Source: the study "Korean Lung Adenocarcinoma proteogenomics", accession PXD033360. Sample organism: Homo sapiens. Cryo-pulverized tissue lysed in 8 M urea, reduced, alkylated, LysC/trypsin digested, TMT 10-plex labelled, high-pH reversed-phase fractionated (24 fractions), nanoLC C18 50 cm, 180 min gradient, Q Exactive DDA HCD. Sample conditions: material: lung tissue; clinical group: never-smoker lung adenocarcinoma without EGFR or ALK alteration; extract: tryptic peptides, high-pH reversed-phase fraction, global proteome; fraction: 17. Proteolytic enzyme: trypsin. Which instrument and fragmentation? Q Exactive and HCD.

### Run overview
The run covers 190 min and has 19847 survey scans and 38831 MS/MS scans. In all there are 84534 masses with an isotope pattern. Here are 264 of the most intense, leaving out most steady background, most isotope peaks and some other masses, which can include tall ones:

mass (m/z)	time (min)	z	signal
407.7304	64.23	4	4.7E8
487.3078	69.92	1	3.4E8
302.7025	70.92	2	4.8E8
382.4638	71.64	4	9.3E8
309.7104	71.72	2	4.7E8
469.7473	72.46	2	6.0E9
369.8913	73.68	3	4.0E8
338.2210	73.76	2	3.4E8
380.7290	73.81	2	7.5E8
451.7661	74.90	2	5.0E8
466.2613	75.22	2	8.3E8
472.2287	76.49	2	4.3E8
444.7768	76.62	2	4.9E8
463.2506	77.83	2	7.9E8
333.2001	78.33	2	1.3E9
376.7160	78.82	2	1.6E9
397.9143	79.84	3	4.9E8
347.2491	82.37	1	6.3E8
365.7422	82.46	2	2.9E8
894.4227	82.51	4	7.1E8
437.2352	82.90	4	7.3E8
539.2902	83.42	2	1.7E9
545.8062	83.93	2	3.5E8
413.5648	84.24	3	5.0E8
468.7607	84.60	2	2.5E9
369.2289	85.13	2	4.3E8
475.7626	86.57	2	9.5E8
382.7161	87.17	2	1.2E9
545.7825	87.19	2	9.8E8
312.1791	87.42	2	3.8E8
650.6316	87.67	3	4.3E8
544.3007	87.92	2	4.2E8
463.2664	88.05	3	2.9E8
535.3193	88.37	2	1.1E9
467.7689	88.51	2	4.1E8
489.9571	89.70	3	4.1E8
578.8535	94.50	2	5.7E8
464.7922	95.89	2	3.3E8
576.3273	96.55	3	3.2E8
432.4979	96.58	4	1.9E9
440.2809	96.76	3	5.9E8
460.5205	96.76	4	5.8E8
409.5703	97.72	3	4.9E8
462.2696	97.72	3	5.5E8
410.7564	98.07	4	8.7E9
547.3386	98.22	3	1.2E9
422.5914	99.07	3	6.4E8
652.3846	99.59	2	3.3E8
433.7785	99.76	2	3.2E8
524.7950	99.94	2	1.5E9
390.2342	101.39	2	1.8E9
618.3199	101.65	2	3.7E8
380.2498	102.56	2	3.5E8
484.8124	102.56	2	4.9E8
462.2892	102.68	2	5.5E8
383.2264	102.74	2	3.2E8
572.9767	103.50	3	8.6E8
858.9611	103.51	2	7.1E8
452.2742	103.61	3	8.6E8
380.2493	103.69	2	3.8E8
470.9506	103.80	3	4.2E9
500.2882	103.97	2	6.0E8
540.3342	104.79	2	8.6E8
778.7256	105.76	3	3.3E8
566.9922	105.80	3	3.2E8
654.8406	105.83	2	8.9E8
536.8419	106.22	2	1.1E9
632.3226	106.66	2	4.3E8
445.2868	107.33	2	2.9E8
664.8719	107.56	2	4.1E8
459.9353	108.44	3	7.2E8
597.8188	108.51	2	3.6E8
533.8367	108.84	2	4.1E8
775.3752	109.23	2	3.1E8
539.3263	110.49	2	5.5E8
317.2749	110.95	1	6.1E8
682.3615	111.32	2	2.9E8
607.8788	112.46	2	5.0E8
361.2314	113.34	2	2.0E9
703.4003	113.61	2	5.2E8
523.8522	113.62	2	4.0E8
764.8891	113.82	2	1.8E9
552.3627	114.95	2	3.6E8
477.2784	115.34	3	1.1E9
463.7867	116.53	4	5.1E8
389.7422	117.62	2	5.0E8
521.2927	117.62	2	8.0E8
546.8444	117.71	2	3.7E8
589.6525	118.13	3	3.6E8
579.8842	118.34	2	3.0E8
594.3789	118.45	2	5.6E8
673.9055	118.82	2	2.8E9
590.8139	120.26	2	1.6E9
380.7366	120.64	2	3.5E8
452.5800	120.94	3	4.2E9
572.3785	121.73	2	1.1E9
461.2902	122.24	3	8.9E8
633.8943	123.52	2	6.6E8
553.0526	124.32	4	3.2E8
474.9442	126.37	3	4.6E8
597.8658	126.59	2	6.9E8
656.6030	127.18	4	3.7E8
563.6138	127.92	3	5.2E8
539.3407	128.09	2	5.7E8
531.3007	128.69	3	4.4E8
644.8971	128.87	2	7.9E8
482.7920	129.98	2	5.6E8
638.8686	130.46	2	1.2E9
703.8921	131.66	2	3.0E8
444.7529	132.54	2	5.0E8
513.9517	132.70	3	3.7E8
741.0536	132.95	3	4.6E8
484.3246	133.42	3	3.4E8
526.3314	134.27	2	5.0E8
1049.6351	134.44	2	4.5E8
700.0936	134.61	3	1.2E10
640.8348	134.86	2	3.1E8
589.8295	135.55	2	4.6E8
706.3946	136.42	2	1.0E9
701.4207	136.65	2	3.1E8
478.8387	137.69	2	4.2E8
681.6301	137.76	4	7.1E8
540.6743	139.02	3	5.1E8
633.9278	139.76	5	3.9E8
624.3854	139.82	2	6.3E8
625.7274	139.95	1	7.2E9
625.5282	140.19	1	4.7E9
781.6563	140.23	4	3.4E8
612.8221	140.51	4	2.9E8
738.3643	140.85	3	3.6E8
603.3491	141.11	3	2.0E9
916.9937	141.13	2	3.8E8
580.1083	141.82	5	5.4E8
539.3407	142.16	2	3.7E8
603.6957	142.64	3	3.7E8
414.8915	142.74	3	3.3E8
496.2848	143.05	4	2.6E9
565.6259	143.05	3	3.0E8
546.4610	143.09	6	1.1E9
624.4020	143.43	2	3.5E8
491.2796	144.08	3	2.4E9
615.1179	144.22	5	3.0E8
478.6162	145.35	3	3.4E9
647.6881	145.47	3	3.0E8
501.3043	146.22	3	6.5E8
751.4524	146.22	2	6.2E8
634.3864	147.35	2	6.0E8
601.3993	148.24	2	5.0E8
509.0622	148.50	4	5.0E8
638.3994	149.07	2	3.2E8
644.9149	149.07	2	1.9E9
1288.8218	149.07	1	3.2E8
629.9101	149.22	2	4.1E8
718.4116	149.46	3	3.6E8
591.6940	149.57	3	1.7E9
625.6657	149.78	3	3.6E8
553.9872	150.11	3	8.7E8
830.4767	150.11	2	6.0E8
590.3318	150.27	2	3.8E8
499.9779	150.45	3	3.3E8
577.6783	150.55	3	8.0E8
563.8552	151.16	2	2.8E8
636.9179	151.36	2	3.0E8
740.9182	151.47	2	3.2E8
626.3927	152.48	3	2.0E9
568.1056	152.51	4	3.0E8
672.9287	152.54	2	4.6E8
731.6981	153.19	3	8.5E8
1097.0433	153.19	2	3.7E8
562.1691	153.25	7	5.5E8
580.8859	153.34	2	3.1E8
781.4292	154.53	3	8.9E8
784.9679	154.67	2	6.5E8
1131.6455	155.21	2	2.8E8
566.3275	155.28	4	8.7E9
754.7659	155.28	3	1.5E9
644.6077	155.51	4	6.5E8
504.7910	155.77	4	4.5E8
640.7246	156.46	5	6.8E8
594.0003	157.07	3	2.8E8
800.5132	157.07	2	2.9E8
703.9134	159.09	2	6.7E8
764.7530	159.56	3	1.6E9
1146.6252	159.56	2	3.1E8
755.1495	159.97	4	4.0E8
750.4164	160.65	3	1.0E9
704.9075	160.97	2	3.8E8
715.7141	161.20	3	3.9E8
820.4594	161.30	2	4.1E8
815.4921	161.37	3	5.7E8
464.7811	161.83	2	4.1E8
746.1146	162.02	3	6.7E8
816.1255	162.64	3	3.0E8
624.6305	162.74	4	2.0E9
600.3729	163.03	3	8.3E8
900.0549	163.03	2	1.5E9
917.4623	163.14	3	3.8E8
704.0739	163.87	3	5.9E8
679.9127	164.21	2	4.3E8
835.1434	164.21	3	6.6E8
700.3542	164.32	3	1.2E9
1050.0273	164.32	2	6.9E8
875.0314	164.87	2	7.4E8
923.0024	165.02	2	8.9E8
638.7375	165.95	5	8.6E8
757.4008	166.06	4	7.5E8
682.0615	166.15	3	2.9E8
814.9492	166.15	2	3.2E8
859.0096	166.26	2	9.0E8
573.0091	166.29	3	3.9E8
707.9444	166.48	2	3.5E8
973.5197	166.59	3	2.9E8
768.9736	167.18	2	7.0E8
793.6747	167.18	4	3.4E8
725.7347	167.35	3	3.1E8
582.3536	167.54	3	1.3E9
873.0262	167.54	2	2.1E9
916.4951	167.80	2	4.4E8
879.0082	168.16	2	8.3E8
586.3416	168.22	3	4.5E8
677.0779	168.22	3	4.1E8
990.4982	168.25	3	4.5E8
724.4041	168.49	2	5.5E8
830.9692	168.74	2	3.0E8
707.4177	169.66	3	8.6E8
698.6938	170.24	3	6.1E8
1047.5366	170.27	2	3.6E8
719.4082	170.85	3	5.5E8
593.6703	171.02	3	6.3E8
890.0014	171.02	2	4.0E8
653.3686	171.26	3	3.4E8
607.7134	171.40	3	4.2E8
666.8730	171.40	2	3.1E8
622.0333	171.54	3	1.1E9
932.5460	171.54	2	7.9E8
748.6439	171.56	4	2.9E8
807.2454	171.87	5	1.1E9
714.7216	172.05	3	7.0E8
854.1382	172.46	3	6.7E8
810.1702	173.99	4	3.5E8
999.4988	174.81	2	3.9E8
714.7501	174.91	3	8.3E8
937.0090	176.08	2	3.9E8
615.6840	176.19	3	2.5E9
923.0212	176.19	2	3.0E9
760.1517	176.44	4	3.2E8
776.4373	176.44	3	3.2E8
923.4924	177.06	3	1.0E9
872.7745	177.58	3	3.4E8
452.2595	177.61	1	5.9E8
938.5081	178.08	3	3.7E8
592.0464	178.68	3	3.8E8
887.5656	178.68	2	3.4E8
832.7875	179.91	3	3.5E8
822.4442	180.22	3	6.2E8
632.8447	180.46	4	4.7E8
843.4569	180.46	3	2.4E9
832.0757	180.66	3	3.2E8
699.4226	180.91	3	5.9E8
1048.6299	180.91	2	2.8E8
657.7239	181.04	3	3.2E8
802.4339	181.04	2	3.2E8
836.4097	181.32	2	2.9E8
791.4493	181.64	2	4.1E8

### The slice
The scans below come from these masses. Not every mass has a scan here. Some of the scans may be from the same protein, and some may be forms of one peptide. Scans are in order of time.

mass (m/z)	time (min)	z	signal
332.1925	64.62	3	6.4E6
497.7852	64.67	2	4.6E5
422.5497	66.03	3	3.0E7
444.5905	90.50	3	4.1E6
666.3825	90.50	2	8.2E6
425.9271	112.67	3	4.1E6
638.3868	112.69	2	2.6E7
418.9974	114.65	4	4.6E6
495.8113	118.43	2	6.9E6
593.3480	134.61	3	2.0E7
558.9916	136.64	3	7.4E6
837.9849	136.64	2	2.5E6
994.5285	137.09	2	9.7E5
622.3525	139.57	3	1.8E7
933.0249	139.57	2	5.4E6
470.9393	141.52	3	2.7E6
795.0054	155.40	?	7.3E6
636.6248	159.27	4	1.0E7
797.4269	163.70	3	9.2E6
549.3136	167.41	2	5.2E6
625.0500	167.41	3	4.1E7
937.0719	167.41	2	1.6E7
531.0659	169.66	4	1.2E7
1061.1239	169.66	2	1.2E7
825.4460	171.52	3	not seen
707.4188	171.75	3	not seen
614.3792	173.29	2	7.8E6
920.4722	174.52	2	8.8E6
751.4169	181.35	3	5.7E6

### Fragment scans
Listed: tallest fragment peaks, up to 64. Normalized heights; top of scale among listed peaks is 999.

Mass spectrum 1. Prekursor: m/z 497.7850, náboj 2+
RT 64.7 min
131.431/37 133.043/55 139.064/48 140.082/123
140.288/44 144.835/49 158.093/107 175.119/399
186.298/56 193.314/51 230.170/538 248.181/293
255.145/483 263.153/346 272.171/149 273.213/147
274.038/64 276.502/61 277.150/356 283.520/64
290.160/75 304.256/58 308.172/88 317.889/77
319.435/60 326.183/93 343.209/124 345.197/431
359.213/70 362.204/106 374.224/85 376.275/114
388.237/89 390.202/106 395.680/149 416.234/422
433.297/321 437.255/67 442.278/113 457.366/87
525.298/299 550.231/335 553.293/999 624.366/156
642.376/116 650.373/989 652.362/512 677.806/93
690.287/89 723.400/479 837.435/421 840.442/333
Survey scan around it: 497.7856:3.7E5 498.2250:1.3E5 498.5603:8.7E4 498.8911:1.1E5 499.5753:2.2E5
What each peak is: 175.12 [y_1 +R], 272.17 [y_2 +P], 343.21 [y_3 +A], 442.28 [y_4 +V], 650.37 [y_6 +AH], 345.20 [b_1 +(+229.16)-D], 416.23 [b_2 +A], 553.29 [b_3 +H], 652.36 [b_4 +V], 723.40 [b_5 +A], 362.20 [b_5++], 158.09 [y_1-NH3], 255.15 [y_2-NH3], 326.18 [y_3-NH3], 388.24 [a_2], 525.30 [a_3], 624.37 [a_4], 308.17 [int AHV], 230.17 [tag ion]
Best candidate: (+229.16)-DAHVAPR
Chance of being right: 99%
Source protein: Ubiquitin carboxyl-terminal hydrolase 4 (USP4, Q13107)

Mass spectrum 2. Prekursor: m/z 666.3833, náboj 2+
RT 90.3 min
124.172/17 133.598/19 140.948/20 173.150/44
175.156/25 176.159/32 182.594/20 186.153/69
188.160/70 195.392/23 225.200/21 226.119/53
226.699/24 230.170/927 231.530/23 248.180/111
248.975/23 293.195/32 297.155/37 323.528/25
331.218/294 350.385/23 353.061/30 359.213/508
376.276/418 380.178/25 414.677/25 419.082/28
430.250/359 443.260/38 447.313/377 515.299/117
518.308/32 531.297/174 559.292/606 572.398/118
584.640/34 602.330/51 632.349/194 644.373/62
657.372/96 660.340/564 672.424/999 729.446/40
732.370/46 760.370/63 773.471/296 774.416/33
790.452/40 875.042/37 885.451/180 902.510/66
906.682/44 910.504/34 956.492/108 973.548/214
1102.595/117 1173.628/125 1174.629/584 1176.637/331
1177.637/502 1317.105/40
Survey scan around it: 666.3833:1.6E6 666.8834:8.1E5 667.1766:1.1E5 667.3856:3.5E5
What each peak is: 376.28 [y_1 +K(+229.16)], 447.31 [y_2 +A], 672.42 [y_4 +PQ], 773.47 [y_5 +T], 902.51 [y_6 +E], 973.55 [y_7 +A], 359.21 [b_1 +(+229.16)-E], 430.25 [b_2 +A], 559.29 [b_3 +E], 660.34 [b_4 +T], 885.45 [b_6 +PQ], 956.49 [b_7 +A], 331.22 [a_1], 531.30 [a_3], 632.35 [a_4], 657.37 [precursor-H2O++], 226.12 [int PQ], 297.16 [int PQA], 230.17 [tag ion]
Best candidate: (+229.16)-EAETPQAK(+229.16)
Chance of being right: 99%
Source protein: Nucleolar and coiled-body phosphoprotein 1 (NOLC1, Q14978)

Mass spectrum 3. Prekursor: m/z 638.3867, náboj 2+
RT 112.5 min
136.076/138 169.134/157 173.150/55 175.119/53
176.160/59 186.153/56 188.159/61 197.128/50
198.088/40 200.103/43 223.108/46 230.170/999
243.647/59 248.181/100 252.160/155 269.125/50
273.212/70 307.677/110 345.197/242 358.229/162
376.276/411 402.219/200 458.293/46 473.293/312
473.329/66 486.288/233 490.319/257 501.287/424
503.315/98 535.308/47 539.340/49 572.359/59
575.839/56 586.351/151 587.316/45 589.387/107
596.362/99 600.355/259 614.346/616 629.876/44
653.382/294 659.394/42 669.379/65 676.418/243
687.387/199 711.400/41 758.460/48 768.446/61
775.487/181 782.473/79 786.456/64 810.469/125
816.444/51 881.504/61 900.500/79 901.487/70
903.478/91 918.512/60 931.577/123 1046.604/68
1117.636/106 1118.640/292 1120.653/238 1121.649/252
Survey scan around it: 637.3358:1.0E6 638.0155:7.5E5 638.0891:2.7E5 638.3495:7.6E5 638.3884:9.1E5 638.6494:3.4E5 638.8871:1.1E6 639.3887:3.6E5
What each peak is: 376.28 [y_1 +K(+229.16)], 490.32 [y_2 +N], 589.39 [y_3 +V], 676.42 [y_4 +S], 775.49 [y_5 +V], 931.58 [y_7 +GV], 345.20 [b_1 +(+229.16)-D], 402.22 [b_2 +G], 501.29 [b_3 +V], 600.36 [b_4 +V], 687.39 [b_5 +S], 786.46 [b_6 +V], 900.50 [b_7 +N], 572.36 [y_3-NH3], 659.39 [y_4-NH3], 758.46 [y_5-NH3], 669.38 [b_5-H2O], 768.45 [b_6-H2O], 473.29 [a_3], 629.88 [precursor-NH3++], 230.17 [tag ion]
Best candidate: (+229.16)-DGVVSVNK(+229.16)
Chance of being right: 99%
Source protein: Nidogen-2 (NID2, Q14112)

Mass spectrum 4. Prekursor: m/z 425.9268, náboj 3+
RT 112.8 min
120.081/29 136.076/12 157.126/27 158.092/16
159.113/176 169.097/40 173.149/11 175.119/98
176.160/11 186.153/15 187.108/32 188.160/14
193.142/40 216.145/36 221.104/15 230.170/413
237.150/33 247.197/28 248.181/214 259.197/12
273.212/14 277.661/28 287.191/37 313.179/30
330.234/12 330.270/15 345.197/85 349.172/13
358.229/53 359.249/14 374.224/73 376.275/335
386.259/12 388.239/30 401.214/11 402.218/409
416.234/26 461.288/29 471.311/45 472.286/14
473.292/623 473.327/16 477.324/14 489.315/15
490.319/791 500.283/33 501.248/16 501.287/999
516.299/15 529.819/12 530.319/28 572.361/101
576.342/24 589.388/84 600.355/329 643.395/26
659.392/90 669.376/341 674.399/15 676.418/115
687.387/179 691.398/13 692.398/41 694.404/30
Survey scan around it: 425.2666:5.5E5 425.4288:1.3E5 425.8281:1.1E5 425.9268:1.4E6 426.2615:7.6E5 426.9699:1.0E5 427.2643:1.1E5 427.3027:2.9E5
The same neutral mass as scan 3, at another charge and at about the same time. The peaks in common include scan 3's b_2, b_3, b_4, b_5, y_1, y_2, y_3 and y_4.
What each peak is: 376.28 [y_1 +K(+229.16)], 490.32 [y_2 +N], 589.39 [y_3 +V], 676.42 [y_4 +S], 345.20 [b_1 +(+229.16)-D], 402.22 [b_2 +G], 501.29 [b_3 +V], 600.36 [b_4 +V], 687.39 [b_5 +S], 359.25 [y_1-NH3], 237.15 [y_2-NH3++], 572.36 [y_3-NH3], 659.39 [y_4-NH3], 669.38 [b_5-H2O], 374.22 [a_2], 473.29 [a_3], 159.11 [int VS-CO], 169.10 [int VS-H2O], 187.11 [int VS], 230.17 [tag ion]
Best candidate: (+229.16)-DGVVSVNK(+229.16)
Chance of being right: 99%
Source protein: Nidogen-2 (NID2, Q14112)

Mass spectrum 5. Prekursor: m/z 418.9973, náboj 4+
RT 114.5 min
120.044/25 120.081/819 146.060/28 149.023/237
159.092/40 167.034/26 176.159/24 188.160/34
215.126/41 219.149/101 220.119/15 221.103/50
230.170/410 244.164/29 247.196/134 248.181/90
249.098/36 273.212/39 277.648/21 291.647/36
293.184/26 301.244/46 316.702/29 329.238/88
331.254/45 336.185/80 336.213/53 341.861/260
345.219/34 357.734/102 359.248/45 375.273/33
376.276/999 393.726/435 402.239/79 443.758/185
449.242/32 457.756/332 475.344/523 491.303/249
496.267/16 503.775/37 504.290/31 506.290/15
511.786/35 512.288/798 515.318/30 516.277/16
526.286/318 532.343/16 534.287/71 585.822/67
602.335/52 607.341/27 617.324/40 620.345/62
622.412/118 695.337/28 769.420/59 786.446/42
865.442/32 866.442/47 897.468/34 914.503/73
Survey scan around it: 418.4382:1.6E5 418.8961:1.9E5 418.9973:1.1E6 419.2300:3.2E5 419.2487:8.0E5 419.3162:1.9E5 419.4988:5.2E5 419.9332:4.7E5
What each peak is: 376.28 [y_1 +K(+229.16)], 475.34 [y_2 +V], 622.41 [y_3 +F], 329.24 [b_1 +(+229.16)-V], 515.32 [b_2 +W], 336.21 [b_3++ +R], 786.45 [b_4 +D], 393.73 [b_4++], 914.50 [b_5 +Q], 457.76 [b_5++], 526.29 [b_6++ +H], 359.25 [y_1-NH3], 769.42 [b_4-NH3], 449.24 [b_5-NH3++], 301.24 [a_1], 120.08 [immonium F], 159.09 [immonium W], 230.17 [tag ion]
Best candidate: (+229.16)-VWRDQHFVK(+229.16)
Chance of being right: 99%
Source protein: Transferrin receptor protein 1 (TFRC, P02786)

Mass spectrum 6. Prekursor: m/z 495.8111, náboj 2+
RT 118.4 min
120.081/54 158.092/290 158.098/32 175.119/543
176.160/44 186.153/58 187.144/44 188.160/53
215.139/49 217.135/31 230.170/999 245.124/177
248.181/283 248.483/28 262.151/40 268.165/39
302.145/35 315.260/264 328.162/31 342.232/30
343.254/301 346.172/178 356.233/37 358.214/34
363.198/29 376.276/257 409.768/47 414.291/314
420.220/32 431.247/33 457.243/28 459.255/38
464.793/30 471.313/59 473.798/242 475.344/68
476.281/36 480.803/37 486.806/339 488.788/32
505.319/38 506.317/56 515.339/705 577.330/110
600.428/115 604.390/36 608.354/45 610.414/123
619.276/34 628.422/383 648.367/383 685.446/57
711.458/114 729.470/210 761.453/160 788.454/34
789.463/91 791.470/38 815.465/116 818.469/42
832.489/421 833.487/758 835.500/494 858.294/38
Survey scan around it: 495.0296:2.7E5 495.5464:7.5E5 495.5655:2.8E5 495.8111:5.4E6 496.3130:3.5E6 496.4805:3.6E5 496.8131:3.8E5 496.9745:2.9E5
What each peak is: 175.12 [y_1 +R], 262.15 [y_2 +S], 363.20 [y_3 +T], 476.28 [y_4 +L], 577.33 [y_5 +T], 648.37 [y_6 +A], 343.25 [b_1 +(+229.16)-L], 414.29 [b_2 +A], 515.34 [b_3 +T], 628.42 [b_4 +L], 729.47 [b_5 +T], 158.09 [y_1-NH3], 245.12 [y_2-NH3], 346.17 [y_3-NH3], 459.26 [y_4-NH3], 610.41 [b_4-H2O], 711.46 [b_5-H2O], 315.26 [a_1], 600.43 [a_4], 486.81 [precursor-H2O++], 187.14 [int TL-CO], 215.14 [int TL], 230.17 [tag ion]
Best candidate: (+229.16)-LATLTSR
Chance of being right: 99%
Source protein: Protein phosphatase 1 regulatory subunit 12B (PPP1R12B, O60237)

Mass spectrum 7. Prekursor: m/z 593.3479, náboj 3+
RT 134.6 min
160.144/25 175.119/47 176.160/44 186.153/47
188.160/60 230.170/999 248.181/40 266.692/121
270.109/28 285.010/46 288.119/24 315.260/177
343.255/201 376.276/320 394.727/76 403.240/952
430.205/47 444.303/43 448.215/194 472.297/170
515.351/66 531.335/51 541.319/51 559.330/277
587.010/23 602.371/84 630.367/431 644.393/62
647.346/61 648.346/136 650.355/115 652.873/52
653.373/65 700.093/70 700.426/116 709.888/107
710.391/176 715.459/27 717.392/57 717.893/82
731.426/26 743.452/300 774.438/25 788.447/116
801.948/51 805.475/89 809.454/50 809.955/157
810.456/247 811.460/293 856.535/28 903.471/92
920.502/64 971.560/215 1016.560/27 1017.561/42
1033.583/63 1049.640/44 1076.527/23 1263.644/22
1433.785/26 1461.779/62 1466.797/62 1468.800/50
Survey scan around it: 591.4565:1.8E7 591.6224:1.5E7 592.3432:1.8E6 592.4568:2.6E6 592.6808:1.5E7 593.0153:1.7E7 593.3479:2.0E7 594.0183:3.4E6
What each peak is: 376.28 [y_1 +K(+229.16)], 266.69 [y_2++ +R], 805.48 [y_5 +GSE], 403.24 [y_5++], 920.50 [y_6 +D], 1033.58 [y_7 +L], 652.87 [y_10++ +SAL], 1433.79 [y_11 +E], 717.39 [y_11++], 343.26 [b_1 +(+229.16)-I], 472.30 [b_2 +E], 559.33 [b_3 +S], 630.37 [b_4 +A], 743.45 [b_5 +L], 856.54 [b_6 +L], 971.56 [b_7 +D], 515.35 [y_2-NH3], 644.39 [y_3-NH3], 731.43 [y_4-NH3], 788.45 [y_5-NH3], 394.73 [y_5-NH3++], 903.47 [y_6-NH3], 1016.56 [y_7-NH3], 541.32 [b_3-H2O], 315.26 [a_1], 444.30 [a_2], 531.34 [a_3], 602.37 [a_4], 715.46 [a_5], 587.01 [precursor-NH3+++], 270.11 [int ESA-H2O], 288.12 [int ESA], 430.21 [int GSER], 230.17 [tag ion], 653.37 [y_10++ M+1], 717.89 [y_11++ M+1], 1017.56 [y_7-NH3 M+1]
Best candidate: (+229.16)-IESALLDGSERK(+229.16) with an M+2 precursor
Chance of being right: 99%
Source protein: Nidogen-2 (NID2, Q14112)

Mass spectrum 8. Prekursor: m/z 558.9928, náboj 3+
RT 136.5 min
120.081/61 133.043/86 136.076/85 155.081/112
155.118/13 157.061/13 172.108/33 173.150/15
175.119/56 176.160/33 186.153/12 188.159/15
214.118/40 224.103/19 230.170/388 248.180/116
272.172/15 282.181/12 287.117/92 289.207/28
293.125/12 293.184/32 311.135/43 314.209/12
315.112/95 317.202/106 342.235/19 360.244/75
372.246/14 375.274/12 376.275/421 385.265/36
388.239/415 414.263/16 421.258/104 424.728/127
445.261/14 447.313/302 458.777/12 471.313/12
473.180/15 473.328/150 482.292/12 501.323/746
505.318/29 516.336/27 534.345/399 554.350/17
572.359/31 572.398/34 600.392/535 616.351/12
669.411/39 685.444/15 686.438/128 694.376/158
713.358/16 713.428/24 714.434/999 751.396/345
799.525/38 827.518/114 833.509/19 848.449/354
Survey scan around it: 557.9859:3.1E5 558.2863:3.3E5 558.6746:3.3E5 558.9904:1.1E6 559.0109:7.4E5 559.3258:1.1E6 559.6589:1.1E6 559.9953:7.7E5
What each peak is: 376.28 [y_1 +K(+229.16)], 447.31 [y_2 +A], 534.35 [y_3 +S], 694.38 [y_4 +C(+57.02)], 751.40 [y_5 +G], 848.45 [y_6 +P], 424.73 [y_6++], 317.20 [b_1 +(+229.16)-S], 388.24 [b_2 +A], 501.32 [b_3 +I], 600.39 [b_4 +V], 714.43 [b_5 +N], 827.52 [b_6 +L], 516.34 [y_3-H2O], 289.21 [a_1], 360.24 [a_2], 473.33 [a_3], 572.40 [a_4], 686.44 [a_5], 799.53 [a_6], 155.08 [int PG], 214.12 [int VN], 315.11 [int PGC(+57.02)], 473.18 [int PGC(+57.02)SA], 133.04 [immonium C(cam)], 230.17 [tag ion]
Best candidate: (+229.16)-SAIVNLPGC(+57.02)SAK(+229.16)
Chance of being right: 99%
Source protein: Coatomer subunit gamma-1 (COPG1, Q9Y678)

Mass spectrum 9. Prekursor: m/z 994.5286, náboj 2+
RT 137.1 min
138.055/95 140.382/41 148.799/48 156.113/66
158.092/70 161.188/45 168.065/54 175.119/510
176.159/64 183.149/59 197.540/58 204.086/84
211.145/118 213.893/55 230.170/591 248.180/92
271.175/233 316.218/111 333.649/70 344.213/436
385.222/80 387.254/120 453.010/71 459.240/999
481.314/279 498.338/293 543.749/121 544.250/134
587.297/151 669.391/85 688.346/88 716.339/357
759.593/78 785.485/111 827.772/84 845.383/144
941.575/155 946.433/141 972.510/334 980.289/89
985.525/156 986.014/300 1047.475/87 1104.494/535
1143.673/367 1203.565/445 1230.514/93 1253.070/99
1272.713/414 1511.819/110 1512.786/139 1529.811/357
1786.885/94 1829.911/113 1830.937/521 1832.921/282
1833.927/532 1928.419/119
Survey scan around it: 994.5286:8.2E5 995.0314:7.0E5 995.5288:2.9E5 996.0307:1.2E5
What each peak is: 175.12 [y_1 +R], 498.34 [y_4 +PLI], 785.49 [y_7 +VST], 941.58 [y_9 +GV], 1143.67 [y_11 +TT], 1272.71 [y_12 +E], 1529.81 [y_14 +QE], 344.21 [b_1 +(+229.16)-N], 459.24 [b_2 +D], 587.30 [b_3 +Q], 716.34 [b_4 +E], 845.38 [b_5 +E], 946.43 [b_6 +T], 1047.48 [b_7 +T], 1104.49 [b_8 +G], 1203.57 [b_9 +V], 158.09 [y_1-NH3], 271.18 [y_2-NH3], 481.31 [y_4-NH3], 669.39 [y_6-NH3], 1512.79 [y_14-NH3], 316.22 [a_1], 688.35 [a_4], 985.53 [precursor-H2O++], 986.01 [precursor-NH3++], 183.15 [int PL-CO], 211.15 [int PL], 230.17 [tag ion]
Best candidate: (+229.16)-NDQEETTGVVSTPLIR
Chance of being right: 99%
Source protein: HLA class II histocompatibility antigen, DQ beta 1 chain (HLA-DQB1, P01920)

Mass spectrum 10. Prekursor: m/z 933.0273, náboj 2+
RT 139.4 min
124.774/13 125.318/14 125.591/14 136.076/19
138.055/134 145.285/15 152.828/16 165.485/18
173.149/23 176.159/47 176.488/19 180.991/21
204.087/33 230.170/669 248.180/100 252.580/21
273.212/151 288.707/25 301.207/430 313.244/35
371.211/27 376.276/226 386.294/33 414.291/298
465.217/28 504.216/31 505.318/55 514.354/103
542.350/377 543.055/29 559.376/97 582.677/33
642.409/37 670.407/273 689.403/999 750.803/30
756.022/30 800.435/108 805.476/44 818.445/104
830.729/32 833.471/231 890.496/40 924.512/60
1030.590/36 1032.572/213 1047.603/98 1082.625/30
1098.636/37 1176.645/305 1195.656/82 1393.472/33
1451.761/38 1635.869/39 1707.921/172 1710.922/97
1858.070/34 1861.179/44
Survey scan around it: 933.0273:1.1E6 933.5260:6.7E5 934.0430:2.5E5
What each peak is: 376.28 [y_1 +K(+229.16)], 505.32 [y_2 +E], 689.40 [y_4 +PS], 818.45 [y_5 +E], 1032.57 [y_7 +TL], 1451.76 [y_10 +QQY], 301.21 [b_1 +(+229.16)-A], 414.29 [b_2 +L], 542.35 [b_3 +Q], 670.41 [b_4 +Q], 833.47 [b_5 +Y], 1047.60 [b_7 +TL], 1176.65 [b_8 +E], 800.44 [y_5-H2O], 273.21 [a_1], 386.29 [a_2], 514.35 [a_3], 642.41 [a_4], 805.48 [a_5], 924.51 [precursor-NH3++], 136.08 [immonium Y], 230.17 [tag ion]
Best candidate: (+229.16)-ALQQYTLEPSEK(+229.16)
Chance of being right: 99%
Source protein: Coatomer subunit gamma-1 (COPG1, Q9Y678)

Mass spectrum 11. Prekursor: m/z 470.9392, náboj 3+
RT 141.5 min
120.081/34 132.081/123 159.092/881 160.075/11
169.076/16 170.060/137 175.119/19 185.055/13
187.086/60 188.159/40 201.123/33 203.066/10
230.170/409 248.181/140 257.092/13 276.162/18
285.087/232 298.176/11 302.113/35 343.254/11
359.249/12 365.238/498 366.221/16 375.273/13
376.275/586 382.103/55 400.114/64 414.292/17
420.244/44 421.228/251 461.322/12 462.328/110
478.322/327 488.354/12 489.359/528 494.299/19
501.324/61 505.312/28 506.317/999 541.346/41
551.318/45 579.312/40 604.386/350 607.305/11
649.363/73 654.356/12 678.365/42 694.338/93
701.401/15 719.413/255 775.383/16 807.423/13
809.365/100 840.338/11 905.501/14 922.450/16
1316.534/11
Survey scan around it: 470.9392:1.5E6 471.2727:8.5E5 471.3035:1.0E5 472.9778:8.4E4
What each peak is: 376.28 [y_1 +K(+229.16)], 489.36 [y_2 +L], 604.39 [y_3 +D], 719.41 [y_4 +D], 905.50 [y_5 +W], 343.25 [b_1 +(+229.16)-L], 506.32 [b_2 +Y], 807.42 [b_4 +WD], 922.45 [b_5 +D], 359.25 [y_1-NH3], 701.40 [y_4-H2O], 478.32 [a_2], 302.11 [int WD], 159.09 [immonium W], 230.17 [tag ion]
Best candidate: (+229.16)-LYWDDLK(+229.16)
Chance of being right: 99%
Source protein: Transferrin receptor protein 1 (TFRC, P02786)

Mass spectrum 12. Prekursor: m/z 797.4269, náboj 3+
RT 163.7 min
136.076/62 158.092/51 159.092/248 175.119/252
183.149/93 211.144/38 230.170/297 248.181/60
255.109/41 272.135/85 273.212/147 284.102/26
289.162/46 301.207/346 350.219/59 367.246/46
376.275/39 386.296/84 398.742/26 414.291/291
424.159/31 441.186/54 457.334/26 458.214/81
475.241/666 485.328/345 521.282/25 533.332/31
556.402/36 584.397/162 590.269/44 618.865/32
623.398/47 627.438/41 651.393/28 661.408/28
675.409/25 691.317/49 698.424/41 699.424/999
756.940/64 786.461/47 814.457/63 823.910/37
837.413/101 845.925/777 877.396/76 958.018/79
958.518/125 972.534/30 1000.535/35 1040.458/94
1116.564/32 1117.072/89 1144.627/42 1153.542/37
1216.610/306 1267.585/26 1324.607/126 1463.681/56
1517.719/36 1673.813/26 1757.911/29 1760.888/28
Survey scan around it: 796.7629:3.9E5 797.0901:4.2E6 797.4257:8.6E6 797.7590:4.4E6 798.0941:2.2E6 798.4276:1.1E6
What each peak is: 175.12 [y_1 +R], 289.16 [y_2 +N], 475.24 [y_3 +W], 590.27 [y_4 +D], 691.32 [y_5 +T], 877.40 [y_6 +W], 1040.46 [y_7 +Y], 1153.54 [y_8 +L], 1267.59 [y_9 +N], 1324.61 [y_10 +G], 845.93 [y_13++ +PIR], 301.21 [b_1 +(+229.16)-A], 414.29 [b_2 +I], 485.33 [b_3 +A], 584.40 [b_4 +V], 699.42 [b_5 +D], 533.33 [b_8++ +PIR], 618.87 [b_10++ +GN], 675.41 [b_11++ +L], 756.94 [b_12++ +Y], 958.02 [b_15++ +WTD], 158.09 [y_1-NH3], 272.14 [y_2-NH3], 458.21 [y_3-NH3], 1463.68 [y_11-NH3], 1673.81 [y_13-NH3], 837.41 [y_13-NH3++], 273.21 [a_1], 386.30 [a_2], 457.33 [a_3], 556.40 [a_4], 183.15 [int PI-CO], 211.14 [int PI], 367.25 [int PIR], 651.39 [int PIRGNL], 136.08 [immonium Y], 159.09 [immonium W], 230.17 [tag ion], 958.52 [b_15++ M+1]
Best candidate: (+229.16)-AIAVDPIRGNLYWTDWNR with an M+1 precursor
Chance of being right: 99%
Source protein: Nidogen-2 (NID2, Q14112)

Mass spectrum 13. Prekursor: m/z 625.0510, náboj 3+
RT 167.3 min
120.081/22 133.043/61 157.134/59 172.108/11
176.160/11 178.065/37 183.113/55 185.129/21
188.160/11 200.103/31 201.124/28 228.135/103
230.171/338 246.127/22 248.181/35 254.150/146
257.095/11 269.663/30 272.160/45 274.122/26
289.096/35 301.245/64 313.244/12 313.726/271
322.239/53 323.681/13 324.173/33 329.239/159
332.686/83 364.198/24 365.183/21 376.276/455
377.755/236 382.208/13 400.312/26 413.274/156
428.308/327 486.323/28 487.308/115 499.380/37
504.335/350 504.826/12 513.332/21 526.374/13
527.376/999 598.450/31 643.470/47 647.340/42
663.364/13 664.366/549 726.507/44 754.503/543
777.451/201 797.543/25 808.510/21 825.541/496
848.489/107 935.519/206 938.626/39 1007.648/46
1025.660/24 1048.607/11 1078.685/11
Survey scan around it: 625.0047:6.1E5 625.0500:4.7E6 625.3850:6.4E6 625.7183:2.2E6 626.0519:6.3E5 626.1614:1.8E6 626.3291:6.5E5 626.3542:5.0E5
What each peak is: 376.28 [y_1 +K(+229.16)], 504.34 [y_2 +Q], 664.37 [y_3 +C(+57.02)], 332.69 [y_3++], 777.45 [y_4 +L], 848.49 [y_5 +A], 935.52 [y_6 +S], 1048.61 [y_7 +I], 329.24 [b_1 +(+229.16)-V], 428.31 [b_2 +V], 527.38 [b_3 +V], 754.50 [b_5 +VQ], 825.54 [b_6 +A], 938.63 [b_7 +I], 1025.66 [b_8 +S], 486.32 [y_2-H2O], 487.31 [y_2-NH3], 647.34 [y_3-NH3], 324.17 [y_3-NH3++], 808.51 [b_6-NH3], 1007.65 [b_8-H2O], 1078.69 [b_9-H2O], 301.25 [a_1], 400.31 [a_2], 499.38 [a_3], 726.51 [a_5], 797.54 [a_6], 157.13 [int AI-CO], 172.11 [int QA-CO], 183.11 [int IS-H2O], 185.13 [int AI], 200.10 [int QA], 201.12 [int IS], 228.14 [int VQ], 246.13 [int LC(+57.02)-CO], 254.15 [int AIS-H2O], 272.16 [int AIS], 274.12 [int LC(+57.02)], 289.10 [int C(+57.02)Q], 133.04 [immonium C(cam)], 230.17 [tag ion]
Best candidate: (+229.16)-VVVVQAISALC(+57.02)QK(+229.16)
Chance of being right: 99%
Source protein: Coatomer subunit gamma-1 (COPG1, Q9Y678) (or a close relative)

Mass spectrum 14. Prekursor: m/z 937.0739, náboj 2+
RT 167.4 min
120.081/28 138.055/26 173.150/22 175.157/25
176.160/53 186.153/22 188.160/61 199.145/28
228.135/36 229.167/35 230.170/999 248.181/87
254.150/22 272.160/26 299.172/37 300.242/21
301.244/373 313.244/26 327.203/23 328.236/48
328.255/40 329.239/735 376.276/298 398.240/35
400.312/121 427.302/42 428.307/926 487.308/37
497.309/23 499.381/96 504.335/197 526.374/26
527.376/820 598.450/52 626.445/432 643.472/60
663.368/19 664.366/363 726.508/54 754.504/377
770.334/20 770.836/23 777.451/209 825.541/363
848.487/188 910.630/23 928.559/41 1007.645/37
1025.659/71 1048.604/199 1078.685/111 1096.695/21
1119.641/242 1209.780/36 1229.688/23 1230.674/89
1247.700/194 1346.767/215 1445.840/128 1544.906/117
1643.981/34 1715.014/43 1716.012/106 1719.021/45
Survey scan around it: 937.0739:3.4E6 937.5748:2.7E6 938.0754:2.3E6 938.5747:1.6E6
The same neutral mass as scan 13, at another charge and at about the same time. Recurring here: scan 13's b_6, b_8, y_1, y_2, y_3, y_4, y_5 and y_7.
What each peak is: 376.28 [y_1 +K(+229.16)], 504.34 [y_2 +Q], 664.37 [y_3 +C(+57.02)], 777.45 [y_4 +L], 848.49 [y_5 +A], 1048.60 [y_7 +IS], 1119.64 [y_8 +A], 1247.70 [y_9 +Q], 1346.77 [y_10 +V], 1445.84 [y_11 +V], 1544.91 [y_12 +V], 329.24 [b_1 +(+229.16)-V], 428.31 [b_2 +V], 527.38 [b_3 +V], 626.45 [b_4 +V], 754.50 [b_5 +Q], 825.54 [b_6 +A], 1025.66 [b_8 +IS], 1096.70 [b_9 +A], 1209.78 [b_10 +L], 487.31 [y_2-NH3], 1229.69 [y_9-H2O], 1230.67 [y_9-NH3], 1007.65 [b_8-H2O], 1078.69 [b_9-H2O], 301.24 [a_1], 400.31 [a_2], 499.38 [a_3], 598.45 [a_4], 726.51 [a_5], 928.56 [precursor-NH3++], 199.15 [int VV], 228.14 [int VQ], 254.15 [int AIS-H2O], 272.16 [int AIS], 299.17 [int VQA], 327.20 [int VVQ], 398.24 [int VVQA], 230.17 [tag ion]
Best candidate: (+229.16)-VVVVQAISALC(+57.02)QK(+229.16)
Chance of being right: 99%
Source protein: Coatomer subunit gamma-1 (COPG1, Q9Y678) (or a close relative)

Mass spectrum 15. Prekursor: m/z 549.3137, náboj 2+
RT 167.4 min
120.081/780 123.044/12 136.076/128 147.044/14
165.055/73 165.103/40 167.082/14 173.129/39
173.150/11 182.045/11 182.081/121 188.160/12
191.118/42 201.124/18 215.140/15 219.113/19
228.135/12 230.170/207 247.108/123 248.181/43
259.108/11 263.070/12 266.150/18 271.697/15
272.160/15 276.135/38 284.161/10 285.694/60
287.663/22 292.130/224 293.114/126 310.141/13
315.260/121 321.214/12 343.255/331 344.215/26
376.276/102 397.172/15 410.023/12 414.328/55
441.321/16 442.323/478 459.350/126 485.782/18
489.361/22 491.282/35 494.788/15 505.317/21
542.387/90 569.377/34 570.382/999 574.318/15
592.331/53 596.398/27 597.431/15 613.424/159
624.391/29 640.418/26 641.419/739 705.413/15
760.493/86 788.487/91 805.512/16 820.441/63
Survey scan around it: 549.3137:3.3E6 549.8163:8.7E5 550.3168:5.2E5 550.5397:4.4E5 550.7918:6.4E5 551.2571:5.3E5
What each peak is: 182.08 [y_1 +Y], 310.14 [y_2 +Q], 343.26 [b_1 +(+229.16)-L], 442.32 [b_2 +V], 570.38 [b_3 +Q], 641.42 [b_4 +A], 788.49 [b_5 +F], 292.13 [y_2-H2O], 293.11 [y_2-NH3], 624.39 [b_4-NH3], 315.26 [a_1], 414.33 [a_2], 542.39 [a_3], 613.42 [a_4], 760.49 [a_5], 191.12 [int AF-CO], 219.11 [int AF], 228.14 [int VQ], 276.14 [int FQ], 120.08 [immonium F], 136.08 [immonium Y], 230.17 [tag ion]
Best candidate: (+229.16)-LVQAFQY
Chance of being right: 99%
Source protein: Peroxiredoxin-2 (PRDX2, P32119) (or a close relative)

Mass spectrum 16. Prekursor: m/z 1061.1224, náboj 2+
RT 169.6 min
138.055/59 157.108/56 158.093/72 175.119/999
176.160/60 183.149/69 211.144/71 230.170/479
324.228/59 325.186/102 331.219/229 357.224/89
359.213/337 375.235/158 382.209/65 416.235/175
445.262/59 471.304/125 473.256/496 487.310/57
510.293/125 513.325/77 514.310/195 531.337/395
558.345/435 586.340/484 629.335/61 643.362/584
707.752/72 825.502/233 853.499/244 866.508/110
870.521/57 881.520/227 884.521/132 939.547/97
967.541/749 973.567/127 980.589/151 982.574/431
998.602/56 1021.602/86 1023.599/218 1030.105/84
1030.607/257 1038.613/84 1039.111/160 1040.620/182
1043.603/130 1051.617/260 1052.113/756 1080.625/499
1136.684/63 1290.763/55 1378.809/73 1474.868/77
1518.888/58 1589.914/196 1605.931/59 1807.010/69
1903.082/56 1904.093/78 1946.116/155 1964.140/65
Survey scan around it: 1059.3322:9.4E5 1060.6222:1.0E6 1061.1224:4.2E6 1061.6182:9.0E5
What each peak is: 175.12 [y_1 +R], 331.22 [y_2 +R], 531.34 [y_4 +VT], 1040.62 [y_9], 881.52 [y_17++], 359.21 [b_1 +(+229.16)-E], 416.24 [b_2 +G], 473.26 [b_3 +G], 586.34 [b_4 +L], 643.36 [b_5 +G], 853.50 [b_7 +PL], 967.54 [b_8 +N], 1080.63 [b_9 +I], 1290.76 [b_11 +PL], 1589.91 [b_14 +LAD], 1946.12 [b_17 +VTR], 973.57 [b_17++], 157.11 [y_1-H2O], 158.09 [y_1-NH3], 513.33 [y_4-H2O], 514.31 [y_4-NH3], 629.34 [y_5-NH3], 1023.60 [y_9-NH3], 1136.68 [y_10-NH3], 445.26 [a_3], 558.35 [a_4], 825.50 [a_7], 939.55 [a_8], 1051.62 [precursor-H2O++], 1052.11 [precursor-NH3++], 183.15 [int PL-CO], 211.14 [int PL], 324.23 [int IPL], 325.19 [int PLN], 357.22 [int VTR], 382.21 [int GPLN], 510.29 [int PLLAD], 230.17 [tag ion]
Best candidate: (+229.16)-EGGLGPLNIPLLADVTRR with an M+1 precursor
Chance of being right: 99%
Source protein: Peroxiredoxin-2 (PRDX2, P32119)

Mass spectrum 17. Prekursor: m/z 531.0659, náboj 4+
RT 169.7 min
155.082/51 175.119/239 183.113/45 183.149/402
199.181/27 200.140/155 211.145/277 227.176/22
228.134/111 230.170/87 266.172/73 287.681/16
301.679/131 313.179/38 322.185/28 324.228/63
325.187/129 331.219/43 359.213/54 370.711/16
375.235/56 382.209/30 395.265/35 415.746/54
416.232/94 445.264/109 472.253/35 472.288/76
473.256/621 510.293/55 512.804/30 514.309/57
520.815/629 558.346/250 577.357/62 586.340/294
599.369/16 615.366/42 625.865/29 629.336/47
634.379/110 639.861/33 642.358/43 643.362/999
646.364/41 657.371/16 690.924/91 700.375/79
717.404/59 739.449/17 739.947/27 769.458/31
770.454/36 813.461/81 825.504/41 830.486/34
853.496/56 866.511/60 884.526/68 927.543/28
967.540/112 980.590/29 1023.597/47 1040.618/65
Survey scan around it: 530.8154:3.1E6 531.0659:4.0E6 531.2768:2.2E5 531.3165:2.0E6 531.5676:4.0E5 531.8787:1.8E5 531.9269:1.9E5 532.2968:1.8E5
What each peak is: 175.12 [y_1 +R], 331.22 [y_2 +R], 266.17 [y_4++ +VT], 646.36 [y_5 +D], 717.40 [y_6 +A], 830.49 [y_7 +L], 415.75 [y_7++], 472.29 [y_8++ +L], 1040.62 [y_9 +P], 520.82 [y_9++], 577.36 [y_10++ +I], 634.38 [y_11++ +N], 690.92 [y_12++ +L], 739.45 [y_13++ +P], 359.21 [b_1 +(+229.16)-E], 416.23 [b_2 +G], 473.26 [b_3 +G], 586.34 [b_4 +L], 643.36 [b_5 +G], 853.50 [b_7 +PL], 967.54 [b_8 +N], 514.31 [y_4-NH3], 629.34 [y_5-NH3], 700.38 [y_6-NH3], 813.46 [y_7-NH3], 1023.60 [y_9-NH3], 625.87 [y_11-NH3++], 445.26 [a_3], 558.35 [a_4], 615.37 [a_5], 825.50 [a_7], 155.08 [int GP], 183.15 [int PL-CO], 199.18 [int LL-CO], 200.14 [int LN-CO], 211.15 [int PL], 227.18 [int LL], 228.13 [int LN], 324.23 [int IPL], 325.19 [int PLN], 382.21 [int GPLN], 395.27 [int PLLA], 472.25 [int DVTR], 510.29 [int PLLAD], 230.17 [tag ion], 739.95 [y_13++ M+1]
Best candidate: (+229.16)-EGGLGPLNIPLLADVTRR with an M+1 precursor
Chance of being right: 99%
Source protein: Peroxiredoxin-2 (PRDX2, P32119)

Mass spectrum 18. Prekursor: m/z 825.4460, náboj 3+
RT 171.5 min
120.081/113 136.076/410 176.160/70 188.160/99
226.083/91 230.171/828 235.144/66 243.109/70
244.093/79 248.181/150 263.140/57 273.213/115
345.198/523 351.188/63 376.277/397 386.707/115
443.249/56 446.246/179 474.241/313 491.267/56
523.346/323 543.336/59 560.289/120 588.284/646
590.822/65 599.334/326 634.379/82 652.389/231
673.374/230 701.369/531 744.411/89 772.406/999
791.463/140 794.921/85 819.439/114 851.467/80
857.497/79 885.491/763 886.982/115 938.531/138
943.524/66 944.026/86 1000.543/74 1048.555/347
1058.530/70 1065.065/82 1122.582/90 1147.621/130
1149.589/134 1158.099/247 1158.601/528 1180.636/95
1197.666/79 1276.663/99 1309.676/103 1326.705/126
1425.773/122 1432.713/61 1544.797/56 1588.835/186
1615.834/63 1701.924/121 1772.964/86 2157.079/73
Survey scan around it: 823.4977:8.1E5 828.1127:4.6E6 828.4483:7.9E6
What each peak is: 376.28 [y_1 +K(+229.16)], 523.35 [y_2 +F], 652.39 [y_3 +E], 1197.67 [y_7], 599.33 [y_7++], 1326.71 [y_8 +E], 1425.77 [y_9 +V], 1588.84 [y_10 +Y], 794.92 [y_10++], 1701.92 [y_11 +L], 851.47 [y_11++], 1772.96 [y_12 +A], 886.98 [y_12++], 943.52 [y_13++ +L], 1000.54 [y_14++ +N], 1065.07 [y_15++ +E], 345.20 [b_1 +(+229.16)-D], 474.24 [b_2 +E], 588.28 [b_3 +N], 701.37 [b_4 +L], 772.41 [b_5 +A], 885.49 [b_6 +L], 1048.56 [b_7 +Y], 1147.62 [b_8 +V], 1276.66 [b_9 +E], 634.38 [y_3-H2O], 791.46 [y_4-NH3], 938.53 [y_5-NH3], 1180.64 [y_7-NH3], 590.82 [y_7-NH3++], 1309.68 [y_8-NH3], 446.25 [a_2], 560.29 [a_3], 673.37 [a_4], 744.41 [a_5], 857.50 [a_6], 819.44 [precursor-NH3+++], 226.08 [int EN-H2O], 235.14 [int YV-CO], 243.11 [int NQ], 244.09 [int EN], 263.14 [int YV], 120.08 [immonium F], 136.08 [immonium Y], 230.17 [tag ion], 944.03 [y_13++ M+1]
Best candidate: (+229.16)-DENLALYVENQFREFK(+229.16) with an M+1 precursor
Chance of being right: 99%
Source protein: Transferrin receptor protein 1 (TFRC, P02786)

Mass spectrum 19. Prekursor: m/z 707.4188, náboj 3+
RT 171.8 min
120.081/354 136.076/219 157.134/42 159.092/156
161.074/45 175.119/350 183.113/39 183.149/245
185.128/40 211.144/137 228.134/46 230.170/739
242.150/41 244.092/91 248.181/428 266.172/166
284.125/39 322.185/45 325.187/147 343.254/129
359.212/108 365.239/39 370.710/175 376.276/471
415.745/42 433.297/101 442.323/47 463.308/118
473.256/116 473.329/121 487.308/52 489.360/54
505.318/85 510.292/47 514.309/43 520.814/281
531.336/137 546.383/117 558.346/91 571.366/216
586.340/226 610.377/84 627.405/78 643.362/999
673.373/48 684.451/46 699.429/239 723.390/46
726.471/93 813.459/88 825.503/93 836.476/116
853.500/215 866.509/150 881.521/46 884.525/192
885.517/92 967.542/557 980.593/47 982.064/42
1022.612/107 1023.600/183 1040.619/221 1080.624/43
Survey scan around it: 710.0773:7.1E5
What each peak is: 175.12 [y_1 +R], 531.34 [y_4 +VTR], 266.17 [y_4++], 415.75 [y_7++ +LAD], 1040.62 [y_9 +PL], 520.81 [y_9++], 881.52 [y_17++], 359.21 [b_1 +(+229.16)-E], 473.26 [b_3 +GG], 586.34 [b_4 +L], 643.36 [b_5 +G], 853.50 [b_7 +PL], 967.54 [b_8 +N], 1080.62 [b_9 +I], 514.31 [y_4-NH3], 813.46 [y_7-NH3], 1022.61 [y_9-H2O], 1023.60 [y_9-NH3], 558.35 [a_4], 825.50 [a_7], 228.13 [int GGL], 325.19 [int PLN], 510.29 [int PLLAD], 230.17 [tag ion]
Best candidate: (+229.16)-EGGLGPLNIPLLADVTRR
Chance of being right: 99%
Source protein: Peroxiredoxin-2 (PRDX2, P32119)

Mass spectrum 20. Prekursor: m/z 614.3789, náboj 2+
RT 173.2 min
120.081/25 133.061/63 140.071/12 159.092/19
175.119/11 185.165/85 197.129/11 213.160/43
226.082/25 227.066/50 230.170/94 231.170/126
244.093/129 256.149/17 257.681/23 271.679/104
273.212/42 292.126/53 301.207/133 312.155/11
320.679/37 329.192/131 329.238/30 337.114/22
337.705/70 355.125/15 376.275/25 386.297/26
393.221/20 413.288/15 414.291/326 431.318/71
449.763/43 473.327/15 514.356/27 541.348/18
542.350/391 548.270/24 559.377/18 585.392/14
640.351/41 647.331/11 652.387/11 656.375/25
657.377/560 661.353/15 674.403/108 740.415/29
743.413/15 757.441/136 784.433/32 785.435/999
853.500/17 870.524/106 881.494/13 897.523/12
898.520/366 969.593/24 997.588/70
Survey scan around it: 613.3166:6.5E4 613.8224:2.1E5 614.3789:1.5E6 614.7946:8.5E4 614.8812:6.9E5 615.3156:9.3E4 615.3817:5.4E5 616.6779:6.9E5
What each peak is: 231.17 [y_2 +LV], 301.21 [b_1 +(+229.16)-A], 414.29 [b_2 +L], 542.35 [b_3 +Q], 657.38 [b_4 +D], 785.44 [b_5 +Q], 898.52 [b_6 +L], 997.59 [b_7 +V], 213.16 [y_2-H2O], 640.35 [b_4-NH3], 881.49 [b_6-NH3], 273.21 [a_1], 386.30 [a_2], 514.36 [a_3], 757.44 [a_5], 870.52 [a_6], 969.59 [a_7], 244.09 [int QD], 230.17 [tag ion]
Best candidate: (+229.16)-ALQDQLVLV
Chance of being right: 99%
Source protein: Angiotensinogen (AGT, P01019)

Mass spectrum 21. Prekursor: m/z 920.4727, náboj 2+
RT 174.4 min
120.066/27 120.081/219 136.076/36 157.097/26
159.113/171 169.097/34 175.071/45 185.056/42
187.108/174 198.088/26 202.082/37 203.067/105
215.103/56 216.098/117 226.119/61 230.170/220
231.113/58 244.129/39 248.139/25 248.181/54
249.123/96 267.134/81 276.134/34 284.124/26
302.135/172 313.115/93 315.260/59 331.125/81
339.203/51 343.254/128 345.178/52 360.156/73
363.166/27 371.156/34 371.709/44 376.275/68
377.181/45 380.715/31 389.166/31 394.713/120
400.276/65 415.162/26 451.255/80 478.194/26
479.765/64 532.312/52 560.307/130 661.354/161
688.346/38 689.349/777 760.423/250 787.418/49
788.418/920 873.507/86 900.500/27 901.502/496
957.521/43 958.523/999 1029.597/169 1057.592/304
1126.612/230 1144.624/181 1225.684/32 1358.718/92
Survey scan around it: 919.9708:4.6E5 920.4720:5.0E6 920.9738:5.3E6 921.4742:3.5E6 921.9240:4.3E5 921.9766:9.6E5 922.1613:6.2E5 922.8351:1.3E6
What each peak is: 120.07 [y_1 +T], 267.13 [y_2 +F], 343.25 [b_1 +(+229.16)-L], 400.28 [b_2 +G], 560.31 [b_3 +C(+57.02)], 689.35 [b_4 +E], 788.42 [b_5 +V], 901.50 [b_6 +L], 958.52 [b_7 +G], 1057.59 [b_8 +V], 1144.62 [b_9 +S], 1358.72 [b_11 +VD], 249.12 [y_2-H2O], 377.18 [y_3-H2O], 1126.61 [b_9-H2O], 1225.68 [b_10-H2O], 315.26 [a_1], 532.31 [a_3], 661.35 [a_4], 760.42 [a_5], 873.51 [a_6], 1029.60 [a_8], 157.10 [int GV], 159.11 [int VS-CO], 169.10 [int VS-H2O], 175.07 [int DS-CO], 185.06 [int DS-H2O], 187.11 [int VS], 198.09 [int SQ-H2O], 203.07 [int DS], 215.10 [int VD], 216.10 [int SQ], 226.12 [int GVS-H2O], 244.13 [int GVS], 248.14 [int QF-CO], 276.13 [int QF], 284.12 [int SVD-H2O], 302.14 [int SVD], 313.12 [int DSQ-H2O], 331.13 [int DSQ], 363.17 [int SQF], 389.17 [int SVDS], 478.19 [int DSQF], 120.08 [immonium F], 230.17 [tag ion]
Best candidate: (+229.16)-LGC(+57.02)EVLGVSVDSQFT
Chance of being right: 99%
Source protein: Peroxiredoxin-2 (PRDX2, P32119)

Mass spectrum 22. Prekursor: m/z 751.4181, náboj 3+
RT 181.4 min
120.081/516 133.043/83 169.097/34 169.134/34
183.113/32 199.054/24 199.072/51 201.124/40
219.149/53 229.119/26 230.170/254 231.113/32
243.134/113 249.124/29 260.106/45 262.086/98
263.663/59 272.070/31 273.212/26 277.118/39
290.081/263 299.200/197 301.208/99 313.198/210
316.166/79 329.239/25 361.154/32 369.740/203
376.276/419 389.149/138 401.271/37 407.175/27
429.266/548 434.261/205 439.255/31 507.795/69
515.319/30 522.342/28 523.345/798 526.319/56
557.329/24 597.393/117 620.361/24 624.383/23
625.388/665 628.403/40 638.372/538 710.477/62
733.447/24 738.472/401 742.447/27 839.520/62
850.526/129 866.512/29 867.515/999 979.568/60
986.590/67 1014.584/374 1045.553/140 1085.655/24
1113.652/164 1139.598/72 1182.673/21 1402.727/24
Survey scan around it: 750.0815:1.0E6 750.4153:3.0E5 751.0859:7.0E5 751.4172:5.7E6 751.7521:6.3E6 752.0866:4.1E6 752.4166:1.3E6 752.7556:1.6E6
What each peak is: 376.28 [y_1 +K(+229.16)], 523.35 [y_2 +F], 638.37 [y_3 +D], 850.53 [y_5 +VL], 979.57 [y_6 +E], 1139.60 [y_7 +C(+57.02)], 301.21 [b_1 +(+229.16)-A], 429.27 [b_2 +Q], 526.32 [b_3 +P], 625.39 [b_4 +V], 738.47 [b_5 +I], 867.52 [b_6 +E], 1014.58 [b_7 +F], 1113.65 [b_8 +V], 1402.73 [b_10 +C(+57.02)E], 620.36 [y_3-H2O], 733.45 [y_4-H2O], 273.21 [a_1], 401.27 [a_2], 597.39 [a_4], 710.48 [a_5], 839.52 [a_6], 986.59 [a_7], 1085.66 [a_8], 201.12 [int EV-CO], 229.12 [int EV], 243.13 [int IE], 249.12 [int EF-CO], 260.11 [int VC(+57.02)], 262.09 [int C(+57.02)E-CO], 272.07 [int C(+57.02)E-H2O], 277.12 [int EF], 290.08 [int C(+57.02)E], 389.15 [int VC(+57.02)E], 407.18 [int FVC(+57.02)], 439.26 [int PVIE], 120.08 [immonium F], 133.04 [immonium C(cam)], 230.17 [tag ion]
Best candidate: (+229.16)-AQPVIEFVC(+57.02)EVLDFK(+229.16)
Chance of being right: 99%
Source protein: Protein argonaute-2 (AGO2, Q9UKV8)

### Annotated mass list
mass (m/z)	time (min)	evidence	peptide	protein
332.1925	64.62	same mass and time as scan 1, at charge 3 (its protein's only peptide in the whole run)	(+229.16)-DAHVAPR	USP4 (rests on one peptide)
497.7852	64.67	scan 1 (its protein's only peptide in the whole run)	(+229.16)-DAHVAPR	USP4 (rests on one peptide)
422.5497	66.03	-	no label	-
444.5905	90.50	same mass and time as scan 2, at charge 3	(+229.16)-EAETPQAK(+229.16)	NOLC1
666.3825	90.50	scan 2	(+229.16)-EAETPQAK(+229.16)	NOLC1
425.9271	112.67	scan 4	(+229.16)-DGVVSVNK(+229.16)	NID2
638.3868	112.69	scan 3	(+229.16)-DGVVSVNK(+229.16)	NID2
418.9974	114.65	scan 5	(+229.16)-VWRDQHFVK(+229.16)	TFRC
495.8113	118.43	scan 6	(+229.16)-LATLTSR	PPP1R12B
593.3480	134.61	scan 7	(+229.16)-IESALLDGSERK(+229.16) with an M+2 precursor	NID2
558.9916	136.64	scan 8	(+229.16)-SAIVNLPGC(+57.02)SAK(+229.16)	COPG1
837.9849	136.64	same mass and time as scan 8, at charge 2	(+229.16)-SAIVNLPGC(+57.02)SAK(+229.16)	COPG1
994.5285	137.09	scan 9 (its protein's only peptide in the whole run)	(+229.16)-NDQEETTGVVSTPLIR	HLA-DQB1 (rests on one peptide)
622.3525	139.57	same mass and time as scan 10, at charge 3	(+229.16)-ALQQYTLEPSEK(+229.16)	COPG1
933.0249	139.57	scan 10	(+229.16)-ALQQYTLEPSEK(+229.16)	COPG1
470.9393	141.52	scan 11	(+229.16)-LYWDDLK(+229.16)	TFRC
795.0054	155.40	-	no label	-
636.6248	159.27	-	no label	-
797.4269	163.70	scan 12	(+229.16)-AIAVDPIRGNLYWTDWNR with an M+1 precursor	NID2
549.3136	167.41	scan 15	(+229.16)-LVQAFQY	PRDX2 (or a close relative)
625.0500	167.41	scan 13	(+229.16)-VVVVQAISALC(+57.02)QK(+229.16)	COPG1 (or a close relative)
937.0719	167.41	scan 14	(+229.16)-VVVVQAISALC(+57.02)QK(+229.16)	COPG1 (or a close relative)
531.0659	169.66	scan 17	(+229.16)-EGGLGPLNIPLLADVTRR with an M+1 precursor	PRDX2
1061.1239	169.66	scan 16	(+229.16)-EGGLGPLNIPLLADVTRR with an M+1 precursor	PRDX2
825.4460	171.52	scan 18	(+229.16)-DENLALYVENQFREFK(+229.16) with an M+1 precursor	TFRC
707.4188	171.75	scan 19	(+229.16)-EGGLGPLNIPLLADVTRR	PRDX2
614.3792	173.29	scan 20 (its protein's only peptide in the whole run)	(+229.16)-ALQDQLVLV	AGT (rests on one peptide)
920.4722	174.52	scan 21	(+229.16)-LGC(+57.02)EVLGVSVDSQFT	PRDX2
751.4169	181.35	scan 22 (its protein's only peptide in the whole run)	(+229.16)-AQPVIEFVC(+57.02)EVLDFK(+229.16)	AGO2 (rests on one peptide)

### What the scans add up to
- Scans 3, 4, 7 and 12: 3 peptides of Nidogen-2 (NID2, Q14112). These scans cover residues 1210-1221, 1233-1250 and 1336-1343 of its 1375 residues.
- Scans 5, 11 and 18: 3 peptides of Transferrin receptor protein 1 (TFRC, P02786). These scans cover residues 122-128, 162-177 and 181-189 of its 760 residues.
- Scans 8, 10, 13 and 14: 3 peptides of Coatomer subunit gamma-1 (COPG1, Q9Y678). These scans cover residues 272-283, 377-389 and 561-572 of its 874 residues. 1 of the peptides could also come from a close relative.
- Scans 15, 16, 17, 19 and 21: 3 peptides of Peroxiredoxin-2 (PRDX2, P32119). These scans cover residues 68-82, 93-110 and 158-164 of its 198 residues. 1 of the peptides could also come from a close relative.